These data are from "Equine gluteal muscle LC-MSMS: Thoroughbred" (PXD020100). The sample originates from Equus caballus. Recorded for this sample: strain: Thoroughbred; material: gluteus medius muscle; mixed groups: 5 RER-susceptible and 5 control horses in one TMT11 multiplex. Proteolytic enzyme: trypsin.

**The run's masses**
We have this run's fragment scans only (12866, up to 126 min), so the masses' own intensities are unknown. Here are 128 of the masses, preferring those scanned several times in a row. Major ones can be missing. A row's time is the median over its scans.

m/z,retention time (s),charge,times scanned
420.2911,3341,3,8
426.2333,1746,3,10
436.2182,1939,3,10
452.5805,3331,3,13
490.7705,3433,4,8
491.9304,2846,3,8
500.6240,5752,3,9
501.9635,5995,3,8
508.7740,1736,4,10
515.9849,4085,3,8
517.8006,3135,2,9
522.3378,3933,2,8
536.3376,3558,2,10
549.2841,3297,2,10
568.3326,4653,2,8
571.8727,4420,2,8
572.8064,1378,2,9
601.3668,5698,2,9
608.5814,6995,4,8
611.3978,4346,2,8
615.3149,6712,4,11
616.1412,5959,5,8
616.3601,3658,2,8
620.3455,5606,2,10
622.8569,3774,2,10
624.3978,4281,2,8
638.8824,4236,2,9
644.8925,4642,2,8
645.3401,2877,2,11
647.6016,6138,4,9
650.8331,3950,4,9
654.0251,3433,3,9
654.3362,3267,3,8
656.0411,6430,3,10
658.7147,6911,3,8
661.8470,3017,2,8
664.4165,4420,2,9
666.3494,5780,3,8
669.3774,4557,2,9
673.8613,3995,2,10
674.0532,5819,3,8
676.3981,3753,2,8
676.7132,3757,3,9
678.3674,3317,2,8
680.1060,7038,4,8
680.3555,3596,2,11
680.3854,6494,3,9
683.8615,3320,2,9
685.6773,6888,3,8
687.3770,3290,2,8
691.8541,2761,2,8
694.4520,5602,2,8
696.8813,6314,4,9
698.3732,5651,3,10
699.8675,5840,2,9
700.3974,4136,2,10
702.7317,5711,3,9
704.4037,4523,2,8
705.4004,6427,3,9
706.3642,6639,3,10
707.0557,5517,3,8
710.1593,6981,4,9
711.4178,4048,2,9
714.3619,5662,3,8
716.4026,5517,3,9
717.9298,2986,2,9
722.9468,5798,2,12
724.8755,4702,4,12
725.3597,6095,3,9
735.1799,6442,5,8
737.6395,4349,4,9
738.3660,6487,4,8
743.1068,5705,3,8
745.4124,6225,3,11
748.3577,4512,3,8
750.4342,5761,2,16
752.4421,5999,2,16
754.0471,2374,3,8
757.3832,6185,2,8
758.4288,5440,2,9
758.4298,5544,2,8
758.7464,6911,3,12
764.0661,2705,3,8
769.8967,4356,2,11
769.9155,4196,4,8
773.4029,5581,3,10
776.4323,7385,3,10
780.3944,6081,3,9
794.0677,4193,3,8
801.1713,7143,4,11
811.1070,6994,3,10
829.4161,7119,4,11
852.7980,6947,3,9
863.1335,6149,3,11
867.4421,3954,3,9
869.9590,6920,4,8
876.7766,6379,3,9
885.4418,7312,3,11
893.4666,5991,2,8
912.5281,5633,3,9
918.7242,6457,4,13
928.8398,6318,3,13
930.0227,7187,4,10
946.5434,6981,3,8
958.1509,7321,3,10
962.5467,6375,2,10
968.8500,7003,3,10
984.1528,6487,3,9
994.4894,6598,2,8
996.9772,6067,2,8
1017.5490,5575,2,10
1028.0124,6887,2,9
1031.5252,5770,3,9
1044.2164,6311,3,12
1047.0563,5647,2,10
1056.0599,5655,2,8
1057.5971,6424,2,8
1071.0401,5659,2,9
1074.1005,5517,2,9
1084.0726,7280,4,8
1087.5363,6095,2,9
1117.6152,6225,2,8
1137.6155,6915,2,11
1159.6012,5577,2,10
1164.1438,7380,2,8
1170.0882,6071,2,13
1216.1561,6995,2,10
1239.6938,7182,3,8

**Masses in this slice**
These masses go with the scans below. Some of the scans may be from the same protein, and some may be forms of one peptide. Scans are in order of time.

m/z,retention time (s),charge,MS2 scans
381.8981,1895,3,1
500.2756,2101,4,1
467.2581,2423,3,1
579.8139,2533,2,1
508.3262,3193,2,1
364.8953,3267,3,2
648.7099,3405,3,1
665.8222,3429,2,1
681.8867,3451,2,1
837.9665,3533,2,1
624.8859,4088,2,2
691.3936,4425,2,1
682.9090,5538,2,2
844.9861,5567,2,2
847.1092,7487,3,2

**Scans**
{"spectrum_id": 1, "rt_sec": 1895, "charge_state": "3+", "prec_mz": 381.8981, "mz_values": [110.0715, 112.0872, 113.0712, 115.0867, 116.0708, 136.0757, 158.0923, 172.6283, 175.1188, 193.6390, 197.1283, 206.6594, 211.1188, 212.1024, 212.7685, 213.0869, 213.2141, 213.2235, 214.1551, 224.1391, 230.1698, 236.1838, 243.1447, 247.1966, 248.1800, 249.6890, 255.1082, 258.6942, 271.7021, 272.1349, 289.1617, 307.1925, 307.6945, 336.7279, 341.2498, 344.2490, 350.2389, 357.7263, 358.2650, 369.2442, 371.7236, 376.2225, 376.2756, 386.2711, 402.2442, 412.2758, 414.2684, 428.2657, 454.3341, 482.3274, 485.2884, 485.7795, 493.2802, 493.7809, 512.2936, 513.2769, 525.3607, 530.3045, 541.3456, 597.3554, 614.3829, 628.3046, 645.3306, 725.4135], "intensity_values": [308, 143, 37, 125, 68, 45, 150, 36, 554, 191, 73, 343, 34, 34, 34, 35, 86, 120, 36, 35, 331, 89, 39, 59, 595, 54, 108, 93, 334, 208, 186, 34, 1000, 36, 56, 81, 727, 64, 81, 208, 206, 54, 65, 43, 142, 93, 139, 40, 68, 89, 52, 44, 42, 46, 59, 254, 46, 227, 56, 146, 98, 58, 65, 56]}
Proposed peptides:
1. (+229.16)-RIDQLNR (fairly high)
Peak labels:
  112.09 imm(R-17)
  158.09 y1-17
  175.12 y1
  193.64 b1^2
  230.17 tag ion
  272.13 y2-17
  289.16 y2
  307.69 b3^2
  371.72 b4^2
  376.22 prec-17^3
  386.27 b1
  402.24 y3
  428.27 b5^2
  482.33 b2-17
  485.29 b6^2
  512.29 y4-18
  513.28 y4-17
  530.30 y4
  597.36 b3-17
  614.38 b3
  628.30 y5-17
  645.33 y5
  725.41 b4-17

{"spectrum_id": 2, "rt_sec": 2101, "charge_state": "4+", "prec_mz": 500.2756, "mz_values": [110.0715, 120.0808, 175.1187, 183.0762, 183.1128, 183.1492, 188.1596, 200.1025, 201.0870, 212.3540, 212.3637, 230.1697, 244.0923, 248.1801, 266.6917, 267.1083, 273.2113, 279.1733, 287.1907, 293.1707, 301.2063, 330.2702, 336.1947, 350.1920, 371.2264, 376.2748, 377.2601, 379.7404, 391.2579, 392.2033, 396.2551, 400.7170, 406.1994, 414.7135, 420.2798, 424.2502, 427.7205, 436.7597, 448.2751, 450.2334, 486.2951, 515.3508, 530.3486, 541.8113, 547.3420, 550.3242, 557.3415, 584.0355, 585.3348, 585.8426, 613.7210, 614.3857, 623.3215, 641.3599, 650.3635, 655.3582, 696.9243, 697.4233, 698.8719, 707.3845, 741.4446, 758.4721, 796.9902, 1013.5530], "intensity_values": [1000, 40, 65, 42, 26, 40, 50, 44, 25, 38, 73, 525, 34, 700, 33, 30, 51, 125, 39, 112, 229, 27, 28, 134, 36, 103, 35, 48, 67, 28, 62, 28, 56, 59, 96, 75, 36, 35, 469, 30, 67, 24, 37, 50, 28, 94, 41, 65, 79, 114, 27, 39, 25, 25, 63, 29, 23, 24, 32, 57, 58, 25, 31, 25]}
Proposed peptides:
1. (+229.16)-AFHNEAQVNPERK(+229.16) (high)
Protein: T-complex protein 1 subunit alpha (TCP1, A0A3Q2HLJ5)
Peak labels:
  110.07 imm(H)
  120.08 imm(F)
  183.08 int. EA-18
  200.10 int. AQ
  201.09 int. EA
  230.17 tag ion
  244.09 int. NE
  266.69 y2^2
  273.21 a1
  293.17 b3^2
  301.21 b1
  350.19 b4^2
  371.23 y4-17^2
  376.27 y1
  379.74 y4^2
  406.20 b5-17^2
  414.71 b5^2
  420.28 a2
  436.76 y5^2
  448.28 b2
  450.23 b6^2
  486.30 y6^2
  515.35 y2-17
  541.81 y7-17^2
  550.32 y7^2
  557.34 a3
  585.33 b3
  585.84 y8^2
  641.36 y9-18^2
  650.36 y9^2
  698.87 y10-17^2
  707.38 y10^2
  741.44 y4-17
  758.47 y4

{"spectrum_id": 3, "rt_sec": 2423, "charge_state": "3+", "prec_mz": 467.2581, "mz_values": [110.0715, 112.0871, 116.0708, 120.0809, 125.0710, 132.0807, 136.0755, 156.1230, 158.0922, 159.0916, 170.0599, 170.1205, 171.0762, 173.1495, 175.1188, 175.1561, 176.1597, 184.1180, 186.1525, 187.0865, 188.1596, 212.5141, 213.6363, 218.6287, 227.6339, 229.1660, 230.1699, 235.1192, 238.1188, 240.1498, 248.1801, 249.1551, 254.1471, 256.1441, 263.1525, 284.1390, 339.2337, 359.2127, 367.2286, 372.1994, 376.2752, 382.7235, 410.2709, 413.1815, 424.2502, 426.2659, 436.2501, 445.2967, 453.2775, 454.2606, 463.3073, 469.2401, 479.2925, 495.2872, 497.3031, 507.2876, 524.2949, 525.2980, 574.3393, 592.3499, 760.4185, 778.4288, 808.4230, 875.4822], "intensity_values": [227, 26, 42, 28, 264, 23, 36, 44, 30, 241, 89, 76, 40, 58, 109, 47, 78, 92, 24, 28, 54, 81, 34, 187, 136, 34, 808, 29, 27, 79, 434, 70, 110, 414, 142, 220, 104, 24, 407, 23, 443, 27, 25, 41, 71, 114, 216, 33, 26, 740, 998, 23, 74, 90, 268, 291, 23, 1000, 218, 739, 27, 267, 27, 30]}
Proposed peptides:
1. (+229.16)-HSAPWESK(+229.16) (high)
Protein: ATP synthase F(0) complex subunit 8 (MT-ATP8, P48663)
Peak labels:
  110.07 imm(H)
  159.09 imm(W)
  184.12 b1^2
  218.63 b2-18^2
  227.63 b2^2
  230.17 tag ion
  254.15 b3-18^2
  256.14 int. PW-28
  263.15 b3^2
  284.14 int. PW
  339.23 a1
  367.23 b1
  376.28 y1
  413.18 int. PWE
  426.27 a2
  436.25 b2-18
  445.30 y2-18
  454.26 b2
  463.31 y2
  469.24 b6^2
  497.30 a3
  507.29 b3-18
  525.30 b3
  574.34 y3-18
  592.35 y3
  760.42 y4-18
  778.43 y4
  808.42 b5
  875.48 y5

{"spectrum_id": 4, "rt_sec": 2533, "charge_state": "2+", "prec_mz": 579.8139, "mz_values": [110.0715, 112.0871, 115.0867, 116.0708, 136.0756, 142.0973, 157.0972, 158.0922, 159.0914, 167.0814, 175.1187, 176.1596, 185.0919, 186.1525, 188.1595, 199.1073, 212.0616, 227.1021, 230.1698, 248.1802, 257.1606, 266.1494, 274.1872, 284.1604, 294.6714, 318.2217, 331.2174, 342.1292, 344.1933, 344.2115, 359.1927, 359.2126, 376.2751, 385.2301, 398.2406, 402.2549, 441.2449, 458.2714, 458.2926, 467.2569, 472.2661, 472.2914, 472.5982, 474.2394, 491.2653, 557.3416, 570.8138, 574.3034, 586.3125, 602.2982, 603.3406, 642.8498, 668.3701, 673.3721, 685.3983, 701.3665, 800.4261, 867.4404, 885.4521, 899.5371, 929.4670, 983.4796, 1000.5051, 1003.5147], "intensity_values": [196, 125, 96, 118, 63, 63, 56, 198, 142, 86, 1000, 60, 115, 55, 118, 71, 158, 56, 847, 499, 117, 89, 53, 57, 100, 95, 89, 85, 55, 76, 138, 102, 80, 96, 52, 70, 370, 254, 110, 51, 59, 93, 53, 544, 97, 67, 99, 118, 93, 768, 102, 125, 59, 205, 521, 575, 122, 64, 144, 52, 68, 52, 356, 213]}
Proposed peptides:
1. (+229.16)-EDQVPSVR (high)
Protein: Phosphorylase b kinase regulatory subunit (PHKA1, A0A3Q2IC82)
Peak labels:
  112.09 imm(R-17)
  157.10 int. PS-28
  158.09 y1-17
  167.08 int. PS-18
  175.12 y1
  185.09 int. PS
  230.17 tag ion
  257.16 y2-17
  266.15 int. VPS-18
  274.19 y2
  284.16 int. VPS
  331.22 a1
  344.19 y3-17
  359.21 b1
  441.24 y4-17
  458.27 y4
  474.24 b2
  557.34 y5
  570.81 prec-18^2
  574.30 a3
  602.30 b3
  668.37 y6-17
  673.37 a4
  685.40 y6
  701.37 b4
  800.43 y7
  867.44 b6-18
  885.45 b6

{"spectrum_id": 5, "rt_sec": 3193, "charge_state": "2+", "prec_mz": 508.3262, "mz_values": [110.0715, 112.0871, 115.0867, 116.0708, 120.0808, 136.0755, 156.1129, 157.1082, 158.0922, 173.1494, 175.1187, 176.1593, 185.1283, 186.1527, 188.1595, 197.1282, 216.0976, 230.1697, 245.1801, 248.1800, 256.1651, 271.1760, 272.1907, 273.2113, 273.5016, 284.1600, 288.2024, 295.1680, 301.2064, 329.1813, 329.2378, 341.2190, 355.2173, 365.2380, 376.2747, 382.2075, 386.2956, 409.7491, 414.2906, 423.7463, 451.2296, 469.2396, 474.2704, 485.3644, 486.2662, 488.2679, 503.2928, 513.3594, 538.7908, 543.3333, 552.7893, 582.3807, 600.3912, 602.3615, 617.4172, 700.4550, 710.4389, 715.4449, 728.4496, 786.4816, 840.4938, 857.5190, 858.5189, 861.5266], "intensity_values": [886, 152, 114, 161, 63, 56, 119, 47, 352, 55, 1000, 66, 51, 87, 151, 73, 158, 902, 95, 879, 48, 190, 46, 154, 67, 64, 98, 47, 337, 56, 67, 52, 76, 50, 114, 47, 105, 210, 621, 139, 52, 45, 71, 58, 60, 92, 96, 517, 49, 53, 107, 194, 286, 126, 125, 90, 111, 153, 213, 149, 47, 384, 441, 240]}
Proposed peptides:
1. (+229.16)-ALVSQLR (high)
Protein: Phosphorylase b kinase regulatory subunit (PHKA1, A0A3Q2IC82)
Peak labels:
  112.09 imm(R-17)
  157.11 y1-18
  158.09 y1-17
  175.12 y1
  230.17 tag ion
  271.18 y2-17
  273.21 a1
  288.20 y2
  301.21 b1
  329.18 int. SQL
  386.30 a2
  414.29 b2
  485.36 a3
  486.27 y4-17
  503.29 y4
  513.36 b3
  582.38 b4-18
  600.39 b4
  602.36 y5
  700.46 a5
  710.44 b5-18
  715.44 y6
  728.45 b5

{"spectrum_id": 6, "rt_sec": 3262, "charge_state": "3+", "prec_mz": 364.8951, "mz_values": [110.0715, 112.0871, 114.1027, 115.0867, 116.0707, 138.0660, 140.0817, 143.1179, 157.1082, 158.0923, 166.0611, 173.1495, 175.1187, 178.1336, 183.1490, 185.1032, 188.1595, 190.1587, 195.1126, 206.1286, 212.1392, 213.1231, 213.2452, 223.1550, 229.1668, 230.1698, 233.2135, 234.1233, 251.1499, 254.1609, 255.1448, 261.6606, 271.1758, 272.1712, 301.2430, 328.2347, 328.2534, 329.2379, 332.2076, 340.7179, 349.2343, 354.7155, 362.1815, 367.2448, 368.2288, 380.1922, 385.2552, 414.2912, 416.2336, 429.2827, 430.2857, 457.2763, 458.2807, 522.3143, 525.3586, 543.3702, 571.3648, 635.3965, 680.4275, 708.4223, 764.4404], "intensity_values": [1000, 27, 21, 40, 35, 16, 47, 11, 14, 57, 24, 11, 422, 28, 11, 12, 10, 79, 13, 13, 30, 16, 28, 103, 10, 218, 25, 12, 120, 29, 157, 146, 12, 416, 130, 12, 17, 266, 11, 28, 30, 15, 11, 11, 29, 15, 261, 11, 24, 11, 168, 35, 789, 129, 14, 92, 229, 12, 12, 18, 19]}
Proposed peptides:
1. (+229.16)-VEIHLPR (high)
Protein: Phosphorylase b kinase regulatory subunit (PHKA1, A0A3Q2IC82)
Peak labels:
  110.07 imm(H)
  112.09 imm(R-17)
  157.11 y1-18
  158.09 y1-17
  175.12 y1
  223.16 int. IH-28
  230.17 tag ion
  251.15 int. IH
  254.16 y2-18
  255.14 y2-17
  261.66 y4^2
  272.17 y2
  301.24 a1
  329.24 b1
  354.72 b4^2
  362.18 int. EIH-18
  367.24 y3-18
  368.23 y3-17
  380.19 int. EIH
  385.26 y3
  430.29 a2
  458.28 b2
  522.31 y4
  543.37 a3
  571.36 b3
  635.40 y5
  680.43 a4
  708.42 b4
  764.44 y6

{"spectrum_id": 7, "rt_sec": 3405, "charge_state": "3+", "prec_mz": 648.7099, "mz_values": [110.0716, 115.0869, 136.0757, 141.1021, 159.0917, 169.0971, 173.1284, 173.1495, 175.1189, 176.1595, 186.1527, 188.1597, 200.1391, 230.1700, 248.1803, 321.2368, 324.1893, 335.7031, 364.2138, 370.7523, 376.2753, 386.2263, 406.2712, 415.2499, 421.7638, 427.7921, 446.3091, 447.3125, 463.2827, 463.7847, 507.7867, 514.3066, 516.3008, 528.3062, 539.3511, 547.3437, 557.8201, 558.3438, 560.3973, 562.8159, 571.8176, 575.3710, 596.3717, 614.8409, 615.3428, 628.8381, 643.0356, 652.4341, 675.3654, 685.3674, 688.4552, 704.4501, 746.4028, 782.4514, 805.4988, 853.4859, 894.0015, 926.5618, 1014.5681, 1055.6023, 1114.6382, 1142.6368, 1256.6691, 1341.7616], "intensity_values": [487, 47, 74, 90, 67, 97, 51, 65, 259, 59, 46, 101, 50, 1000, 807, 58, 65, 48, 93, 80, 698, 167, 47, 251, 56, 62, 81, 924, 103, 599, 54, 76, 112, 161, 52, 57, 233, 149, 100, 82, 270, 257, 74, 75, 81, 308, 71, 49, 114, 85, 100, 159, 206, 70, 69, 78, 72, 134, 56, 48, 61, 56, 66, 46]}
Proposed peptides:
1. (+229.16)-LRNWASGQNLQAK(+229.16) (high)
Protein: NADH dehydrogenase [ubiquinone] 1 alpha subcomplex subunit 7 (A0A9L0R9S9)
Peak labels:
  159.09 imm(W)
  230.17 tag ion
  376.28 y1
  447.31 y2
  507.79 b7^2
  558.34 y3-17
  562.82 b8-18^2
  571.82 b8^2
  575.37 y3
  596.37 b3-17
  628.84 b9^2
  643.04 prec-17^3
  688.46 y4
  782.45 b4-17
  853.49 b5-17
  1014.57 b7
  1256.67 b9

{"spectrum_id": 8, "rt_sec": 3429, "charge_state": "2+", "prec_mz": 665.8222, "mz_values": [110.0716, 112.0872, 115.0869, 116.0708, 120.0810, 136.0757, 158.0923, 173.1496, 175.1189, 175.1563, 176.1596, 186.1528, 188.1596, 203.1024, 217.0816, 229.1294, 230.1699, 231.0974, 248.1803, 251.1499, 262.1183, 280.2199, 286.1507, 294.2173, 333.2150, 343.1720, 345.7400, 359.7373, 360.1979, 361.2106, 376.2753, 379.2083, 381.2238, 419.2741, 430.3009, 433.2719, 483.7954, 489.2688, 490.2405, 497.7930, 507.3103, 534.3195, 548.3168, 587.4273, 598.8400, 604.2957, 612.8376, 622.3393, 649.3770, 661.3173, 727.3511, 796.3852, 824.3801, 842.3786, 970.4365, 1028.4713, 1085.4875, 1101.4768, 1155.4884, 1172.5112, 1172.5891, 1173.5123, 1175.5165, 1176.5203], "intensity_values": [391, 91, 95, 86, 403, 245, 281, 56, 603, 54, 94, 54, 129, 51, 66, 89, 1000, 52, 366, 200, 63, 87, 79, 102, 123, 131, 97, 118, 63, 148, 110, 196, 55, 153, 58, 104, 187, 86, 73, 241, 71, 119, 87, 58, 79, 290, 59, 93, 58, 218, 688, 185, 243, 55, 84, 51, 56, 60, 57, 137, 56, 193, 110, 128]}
Proposed peptides:
1. (+229.16)-MQDGYFGGAR (high)
Protein: Phosphorylase b kinase regulatory subunit (PHKA1, A0A3Q2IC82)
Peak labels:
  112.09 imm(R-17)
  120.08 imm(F)
  136.08 imm(Y)
  158.09 y1-17
  175.12 y1
  229.13 y2-17
  230.17 tag ion
  262.12 int. FGG
  286.15 y3-17
  333.22 a1
  343.17 y4-17
  360.20 y4
  361.21 b1
  489.27 b2
  490.24 y5-17
  604.30 b3
  661.32 b4
  727.35 y7
  796.39 a5
  824.38 b5
  842.38 y8
  970.44 y9
  1028.47 b7
  1085.49 b8

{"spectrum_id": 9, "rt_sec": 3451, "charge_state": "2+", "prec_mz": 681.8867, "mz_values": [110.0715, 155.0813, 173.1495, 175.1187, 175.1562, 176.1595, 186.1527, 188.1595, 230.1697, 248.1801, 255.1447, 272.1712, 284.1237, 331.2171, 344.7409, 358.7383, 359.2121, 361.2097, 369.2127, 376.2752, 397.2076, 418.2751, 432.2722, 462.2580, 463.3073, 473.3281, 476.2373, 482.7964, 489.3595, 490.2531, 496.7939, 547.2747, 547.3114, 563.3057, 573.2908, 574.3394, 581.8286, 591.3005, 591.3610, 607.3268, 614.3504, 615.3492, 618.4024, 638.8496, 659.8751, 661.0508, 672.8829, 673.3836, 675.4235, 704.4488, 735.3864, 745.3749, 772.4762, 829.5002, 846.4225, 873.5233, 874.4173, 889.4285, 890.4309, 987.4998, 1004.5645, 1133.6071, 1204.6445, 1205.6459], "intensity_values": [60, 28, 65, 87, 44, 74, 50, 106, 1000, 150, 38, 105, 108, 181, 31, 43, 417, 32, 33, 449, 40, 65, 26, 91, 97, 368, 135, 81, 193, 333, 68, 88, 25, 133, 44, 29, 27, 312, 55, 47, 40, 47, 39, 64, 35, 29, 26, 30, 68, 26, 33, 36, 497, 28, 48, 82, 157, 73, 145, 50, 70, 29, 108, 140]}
Proposed peptides:
1. (+229.16)-EMTPGEIK(+229.16) (high)
Protein: Phosphorylase b kinase regulatory subunit (PHKA1, A0A3Q2IC82)
Peak labels:
  155.08 int. PG
  230.17 tag ion
  284.12 int. PGE
  331.22 a1
  359.21 b1
  376.28 y1
  397.21 int. PGEI
  462.26 a2
  489.36 y2
  490.25 b2
  563.31 a3
  573.29 b3-18
  591.30 b3
  618.40 y3
  672.88 prec-18^2
  673.38 prec-18^2+i
  675.42 y4
  745.37 b5
  772.48 y5
  846.42 a6
  873.52 y6
  874.42 b6
  987.50 b7
  1004.56 y7

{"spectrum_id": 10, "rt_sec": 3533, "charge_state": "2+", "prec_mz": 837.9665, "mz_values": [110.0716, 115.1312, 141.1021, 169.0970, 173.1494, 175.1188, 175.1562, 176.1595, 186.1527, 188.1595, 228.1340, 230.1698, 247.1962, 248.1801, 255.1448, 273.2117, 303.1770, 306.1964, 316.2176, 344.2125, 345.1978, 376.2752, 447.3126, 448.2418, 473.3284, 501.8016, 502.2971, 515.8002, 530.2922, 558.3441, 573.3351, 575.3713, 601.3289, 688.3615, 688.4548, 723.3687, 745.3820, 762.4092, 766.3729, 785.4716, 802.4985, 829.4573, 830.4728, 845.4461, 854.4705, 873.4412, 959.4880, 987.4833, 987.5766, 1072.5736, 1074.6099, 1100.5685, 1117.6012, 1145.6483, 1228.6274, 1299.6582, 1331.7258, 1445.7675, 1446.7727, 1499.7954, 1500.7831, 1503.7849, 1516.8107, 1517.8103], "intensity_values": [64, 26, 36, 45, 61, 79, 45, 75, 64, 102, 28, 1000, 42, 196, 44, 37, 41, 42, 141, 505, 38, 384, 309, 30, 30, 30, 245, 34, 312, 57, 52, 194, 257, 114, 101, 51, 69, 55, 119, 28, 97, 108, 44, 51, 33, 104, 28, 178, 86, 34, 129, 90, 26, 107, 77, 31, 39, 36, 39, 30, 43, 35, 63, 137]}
Against scan 7, the neutral mass is about 269.19 Da lighter. The peaks in common include scan 7's y1, y2, y3 and y4. Shifted by that mass: scan 7's b7 to 745.38 (b5 here), b9 to 987.48 (b7 here).
Proposed peptides:
1. (+229.16)-NWASGQNLQAK(+229.16) (high)
Protein: NADH dehydrogenase [ubiquinone] 1 alpha subcomplex subunit 7 (A0A9L0R9S9)
Peak labels:
  228.13 int. NL
  230.17 tag ion
  316.22 a1
  344.21 b1
  376.28 y1
  447.31 y2
  502.30 a2
  530.29 b2
  558.34 y3-17
  575.37 y3
  601.33 b3
  688.36 b4
  688.45 y4
  745.38 b5
  785.47 y5-17
  802.50 y5
  829.46 prec-17^2
  845.45 a6
  873.44 b6
  959.49 a7
  987.48 b7
  987.58 y7
  1072.57 a8
  1074.61 y8
  1100.57 b8
  1145.65 y9
  1228.63 b9
  1299.66 b10
  1331.73 y10

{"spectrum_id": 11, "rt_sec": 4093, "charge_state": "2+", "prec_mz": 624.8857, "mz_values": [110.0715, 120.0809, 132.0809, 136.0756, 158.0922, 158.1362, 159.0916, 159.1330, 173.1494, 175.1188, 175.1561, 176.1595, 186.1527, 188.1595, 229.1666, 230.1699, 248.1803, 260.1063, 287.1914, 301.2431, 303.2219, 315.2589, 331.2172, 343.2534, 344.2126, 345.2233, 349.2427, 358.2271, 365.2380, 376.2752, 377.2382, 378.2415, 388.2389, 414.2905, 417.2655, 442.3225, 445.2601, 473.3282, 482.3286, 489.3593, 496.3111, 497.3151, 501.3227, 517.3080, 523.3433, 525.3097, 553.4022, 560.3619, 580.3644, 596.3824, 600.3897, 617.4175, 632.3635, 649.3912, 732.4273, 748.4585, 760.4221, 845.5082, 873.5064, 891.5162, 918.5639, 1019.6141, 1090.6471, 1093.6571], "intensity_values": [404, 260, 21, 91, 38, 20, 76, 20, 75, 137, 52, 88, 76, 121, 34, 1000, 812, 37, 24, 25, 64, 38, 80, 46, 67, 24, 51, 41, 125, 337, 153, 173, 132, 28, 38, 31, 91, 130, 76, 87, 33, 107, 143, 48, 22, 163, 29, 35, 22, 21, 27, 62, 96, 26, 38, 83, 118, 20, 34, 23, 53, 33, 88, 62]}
Proposed peptides:
1. (+229.16)-TGIMQLK(+229.16) (high)
Protein: Phosphorylase b kinase regulatory subunit (PHKA1, A0A3Q2IC82)
Peak labels:
  230.17 tag ion
  303.22 a1
  331.22 b1
  376.28 y1
  388.24 b2
  473.33 a3
  489.36 y2
  501.32 b3
  600.39 y3-17
  617.42 y3
  632.36 b4
  732.43 a5
  748.46 y4
  760.42 b5
  845.51 a6
  873.51 b6
  918.56 y6

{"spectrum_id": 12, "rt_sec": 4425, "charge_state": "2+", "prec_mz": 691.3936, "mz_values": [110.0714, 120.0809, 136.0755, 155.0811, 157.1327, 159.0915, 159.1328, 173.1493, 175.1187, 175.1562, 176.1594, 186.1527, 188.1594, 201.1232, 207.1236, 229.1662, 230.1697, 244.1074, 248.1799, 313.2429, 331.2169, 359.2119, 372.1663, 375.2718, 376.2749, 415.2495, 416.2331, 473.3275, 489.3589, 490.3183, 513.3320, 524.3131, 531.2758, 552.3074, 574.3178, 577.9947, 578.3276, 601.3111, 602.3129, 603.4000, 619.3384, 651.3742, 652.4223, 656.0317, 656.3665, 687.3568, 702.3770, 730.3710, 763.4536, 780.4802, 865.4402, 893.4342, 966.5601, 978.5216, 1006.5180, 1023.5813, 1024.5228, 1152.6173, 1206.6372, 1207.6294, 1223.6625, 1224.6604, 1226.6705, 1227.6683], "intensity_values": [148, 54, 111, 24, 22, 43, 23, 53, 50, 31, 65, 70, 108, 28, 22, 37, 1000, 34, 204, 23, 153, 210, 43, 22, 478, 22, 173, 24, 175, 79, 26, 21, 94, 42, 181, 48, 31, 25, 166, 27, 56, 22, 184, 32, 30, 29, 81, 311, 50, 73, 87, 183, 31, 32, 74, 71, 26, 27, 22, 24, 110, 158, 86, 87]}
Proposed peptides:
1. (+229.16)-EGWQYLK(+229.16) (high)
Protein: MICOS complex subunit MIC13 (MICOS13, F6R4Q2)
Peak labels:
  136.08 imm(Y)
  159.09 imm(W)
  230.17 tag ion
  244.11 int. GW
  331.22 a1
  359.21 b1
  372.17 int. GWQ
  376.27 y1
  416.23 b2
  489.36 y2
  574.32 a3
  602.31 b3
  652.42 y3
  702.38 a4
  730.37 b4
  763.45 y4-17
  780.48 y4
  865.44 a5
  893.43 b5
  966.56 y5
  978.52 a6
  1006.52 b6
  1023.58 y6

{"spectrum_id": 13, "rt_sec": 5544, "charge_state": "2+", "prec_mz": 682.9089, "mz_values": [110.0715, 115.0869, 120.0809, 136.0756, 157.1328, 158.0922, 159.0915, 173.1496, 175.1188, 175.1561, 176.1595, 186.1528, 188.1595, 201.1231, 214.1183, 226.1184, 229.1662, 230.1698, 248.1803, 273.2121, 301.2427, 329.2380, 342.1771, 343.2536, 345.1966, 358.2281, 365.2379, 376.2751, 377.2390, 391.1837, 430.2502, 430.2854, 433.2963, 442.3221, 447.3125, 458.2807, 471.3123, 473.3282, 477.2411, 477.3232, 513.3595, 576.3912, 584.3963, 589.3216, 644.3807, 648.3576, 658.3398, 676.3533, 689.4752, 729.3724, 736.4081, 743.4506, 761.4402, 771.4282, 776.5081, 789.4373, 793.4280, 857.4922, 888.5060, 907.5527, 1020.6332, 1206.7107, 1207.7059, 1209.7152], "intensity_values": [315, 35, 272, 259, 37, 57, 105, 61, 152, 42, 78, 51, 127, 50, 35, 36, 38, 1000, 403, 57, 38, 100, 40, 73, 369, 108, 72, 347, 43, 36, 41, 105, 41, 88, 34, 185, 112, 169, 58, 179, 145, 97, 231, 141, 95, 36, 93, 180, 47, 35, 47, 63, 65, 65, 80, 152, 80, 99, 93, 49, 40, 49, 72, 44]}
Proposed peptides:
1. (+229.16)-DLMSLVTK(+229.16) (high)
Protein: Phosphorylase b kinase regulatory subunit (PHKA1, A0A3Q2IC82)
Peak labels:
  230.17 tag ion
  345.20 b1
  376.28 y1
  430.29 a2
  458.28 b2
  477.32 y2
  576.39 y3
  589.32 b3
  648.36 a4
  658.34 b4-18
  676.35 b4
  689.48 y4
  761.44 a5
  771.43 b5-18
  776.51 y5
  789.44 b5
  888.51 b6
  907.55 y6
  1020.63 y7

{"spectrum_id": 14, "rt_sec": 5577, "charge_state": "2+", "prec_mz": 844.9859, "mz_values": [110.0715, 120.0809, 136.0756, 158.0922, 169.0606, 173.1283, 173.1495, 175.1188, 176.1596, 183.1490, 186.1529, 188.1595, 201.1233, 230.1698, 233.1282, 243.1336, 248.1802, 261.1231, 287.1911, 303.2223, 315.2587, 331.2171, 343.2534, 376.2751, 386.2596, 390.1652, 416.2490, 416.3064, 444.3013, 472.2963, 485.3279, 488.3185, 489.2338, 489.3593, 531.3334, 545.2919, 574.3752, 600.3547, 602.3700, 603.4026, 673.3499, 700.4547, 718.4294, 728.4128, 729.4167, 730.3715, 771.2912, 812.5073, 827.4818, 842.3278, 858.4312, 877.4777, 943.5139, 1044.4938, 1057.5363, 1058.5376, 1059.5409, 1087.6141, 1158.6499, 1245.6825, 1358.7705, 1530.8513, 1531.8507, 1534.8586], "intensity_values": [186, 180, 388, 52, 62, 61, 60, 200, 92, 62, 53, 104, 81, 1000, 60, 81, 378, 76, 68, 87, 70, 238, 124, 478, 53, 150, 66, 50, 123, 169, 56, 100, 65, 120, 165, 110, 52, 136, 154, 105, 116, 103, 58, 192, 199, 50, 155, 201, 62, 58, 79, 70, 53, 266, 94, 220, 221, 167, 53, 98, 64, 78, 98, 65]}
Proposed peptides:
1. (+229.16)-TISAPLPYEVLTR (high)
Protein: Phosphorylase b kinase regulatory subunit (PHKA1, A0A3Q2IC82)
Peak labels:
  136.08 imm(Y)
  158.09 y1-17
  175.12 y1
  230.17 tag ion
  303.22 a1
  331.22 b1
  390.17 int. PYE
  416.31 a2
  444.30 b2
  488.32 y4
  489.23 int. PYEV
  531.33 b3
  574.38 a4
  602.37 b4
  812.51 b6
  877.48 y7
  1087.61 y9
  1158.65 y10
  1245.68 y11
  1358.77 y12

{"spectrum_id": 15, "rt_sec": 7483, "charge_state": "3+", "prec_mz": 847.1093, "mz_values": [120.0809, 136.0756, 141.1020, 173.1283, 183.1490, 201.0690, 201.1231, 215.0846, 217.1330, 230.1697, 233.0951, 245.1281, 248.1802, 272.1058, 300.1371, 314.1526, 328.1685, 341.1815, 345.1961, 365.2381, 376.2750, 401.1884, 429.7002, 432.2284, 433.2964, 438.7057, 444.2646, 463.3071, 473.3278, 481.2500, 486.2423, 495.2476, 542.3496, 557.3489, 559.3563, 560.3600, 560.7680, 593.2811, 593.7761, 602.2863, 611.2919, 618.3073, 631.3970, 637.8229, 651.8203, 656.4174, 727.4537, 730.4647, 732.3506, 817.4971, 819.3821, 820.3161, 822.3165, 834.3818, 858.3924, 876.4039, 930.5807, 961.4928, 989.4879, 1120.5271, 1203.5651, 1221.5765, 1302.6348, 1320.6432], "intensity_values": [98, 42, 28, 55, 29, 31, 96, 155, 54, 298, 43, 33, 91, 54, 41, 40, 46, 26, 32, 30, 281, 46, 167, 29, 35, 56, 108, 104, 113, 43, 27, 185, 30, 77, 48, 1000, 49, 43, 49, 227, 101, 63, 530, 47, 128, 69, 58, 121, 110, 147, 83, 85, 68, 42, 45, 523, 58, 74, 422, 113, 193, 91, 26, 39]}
Proposed peptides:
1. (+229.16)-DSWNSGIMTVMSALSVAPSK(+229.16) (high)
Protein: MICOS complex subunit MIC13 (MICOS13, F6R4Q2)
Peak labels:
  173.13 int. TV-28
  201.12 int. TV
  215.08 int. MT-18
  230.17 tag ion
  233.10 int. MT
  345.20 b1
  376.28 y1
  432.23 b2
  463.31 y2
  542.35 y3-18
  560.36 y3
  618.31 b3
  631.40 y4
  730.46 y5
  732.35 b4
  817.50 y6
  819.38 b5
  858.39 b6-18
  876.40 b6
  930.58 y7
  961.49 a7
  989.49 b7
  1120.53 b8
  1203.57 b9-18
  1221.58 b9
  1302.63 b10-18
  1320.64 b10

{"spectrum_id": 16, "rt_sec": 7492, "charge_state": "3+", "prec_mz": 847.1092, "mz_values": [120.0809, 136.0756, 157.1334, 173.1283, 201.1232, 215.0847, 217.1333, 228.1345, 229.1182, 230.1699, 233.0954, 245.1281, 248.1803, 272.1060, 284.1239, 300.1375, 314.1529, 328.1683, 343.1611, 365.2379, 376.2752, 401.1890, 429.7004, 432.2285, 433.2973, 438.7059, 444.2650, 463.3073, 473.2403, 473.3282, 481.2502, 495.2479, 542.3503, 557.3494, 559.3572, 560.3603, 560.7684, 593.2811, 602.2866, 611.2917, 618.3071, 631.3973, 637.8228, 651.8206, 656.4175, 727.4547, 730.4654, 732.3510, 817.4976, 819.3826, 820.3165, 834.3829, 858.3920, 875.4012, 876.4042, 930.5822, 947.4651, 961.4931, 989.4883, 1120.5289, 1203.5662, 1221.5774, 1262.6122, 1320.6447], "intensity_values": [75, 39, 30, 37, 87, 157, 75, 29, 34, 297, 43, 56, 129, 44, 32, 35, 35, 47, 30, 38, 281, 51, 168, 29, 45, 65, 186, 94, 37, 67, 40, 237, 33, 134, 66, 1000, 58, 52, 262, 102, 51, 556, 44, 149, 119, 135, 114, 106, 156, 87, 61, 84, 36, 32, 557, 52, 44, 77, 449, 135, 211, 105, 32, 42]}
The same precursor as scan 15 and at about the same time. The peaks in common include scan 15's b10, y1, y2, y3, y4, y5, y6 and y7.
Proposed peptides:
1. (+229.16)-DSWNSGIMTVMSALSVAPSK(+229.16) (high)
Protein: MICOS complex subunit MIC13 (MICOS13, F6R4Q2)
Peak labels:
  173.13 int. TV-28
  201.12 int. TV
  215.08 int. MT-18
  230.17 tag ion
  233.10 int. MT
  376.28 y1
  432.23 b2
  463.31 y2
  542.35 y3-18
  560.36 y3
  618.31 b3
  631.40 y4
  730.47 y5
  732.35 b4
  817.50 y6
  819.38 b5
  858.39 b6-18
  876.40 b6
  930.58 y7
  961.49 a7
  989.49 b7
  1120.53 b8
  1203.57 b9-18
  1221.58 b9
  1320.64 b10

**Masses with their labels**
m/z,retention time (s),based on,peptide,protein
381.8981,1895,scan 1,(+229.16)-RIDQLNR,-
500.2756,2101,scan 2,(+229.16)-AFHNEAQVNPERK(+229.16),TCP1
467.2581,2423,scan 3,(+229.16)-HSAPWESK(+229.16),MT-ATP8
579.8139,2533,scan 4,(+229.16)-EDQVPSVR,PHKA1
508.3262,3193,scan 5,(+229.16)-ALVSQLR,PHKA1
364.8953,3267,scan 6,(+229.16)-VEIHLPR,PHKA1
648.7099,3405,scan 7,(+229.16)-LRNWASGQNLQAK(+229.16),NADH dehydrogenase [ubiquinone] 1 alpha subcomplex subunit 7 (A0A9L0R9S9)
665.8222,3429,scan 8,(+229.16)-MQDGYFGGAR,PHKA1
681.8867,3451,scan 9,(+229.16)-EMTPGEIK(+229.16),PHKA1
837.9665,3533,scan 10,(+229.16)-NWASGQNLQAK(+229.16),NADH dehydrogenase [ubiquinone] 1 alpha subcomplex subunit 7 (A0A9L0R9S9)
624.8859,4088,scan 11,(+229.16)-TGIMQLK(+229.16),PHKA1
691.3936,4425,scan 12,(+229.16)-EGWQYLK(+229.16),MICOS13
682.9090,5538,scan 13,(+229.16)-DLMSLVTK(+229.16),PHKA1
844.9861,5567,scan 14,(+229.16)-TISAPLPYEVLTR,PHKA1
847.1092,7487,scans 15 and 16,(+229.16)-DSWNSGIMTVMSALSVAPSK(+229.16),MICOS13

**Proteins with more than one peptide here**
- Scans 4, 5, 6, 8, 9, 11, 13 and 14: 8 peptides of Phosphorylase b kinase regulatory subunit (PHKA1, A0A3Q2IC82). These scans cover residues 589-598, 698-705, 741-755, 765-771, 866-878, 1000-1006 and 1099-1106 of its 1223 residues.
- Scans 7 and 10: 2 peptides of NADH dehydrogenase [ubiquinone] 1 alpha subcomplex subunit 7 (A0A9L0R9S9). These scans cover residues 11-23 of its 63 residues.
- Scans 12, 15 and 16: 2 peptides of MICOS complex subunit MIC13 (MICOS13, F6R4Q2). These scans cover residues 100-119 and 126-132 of its 136 residues.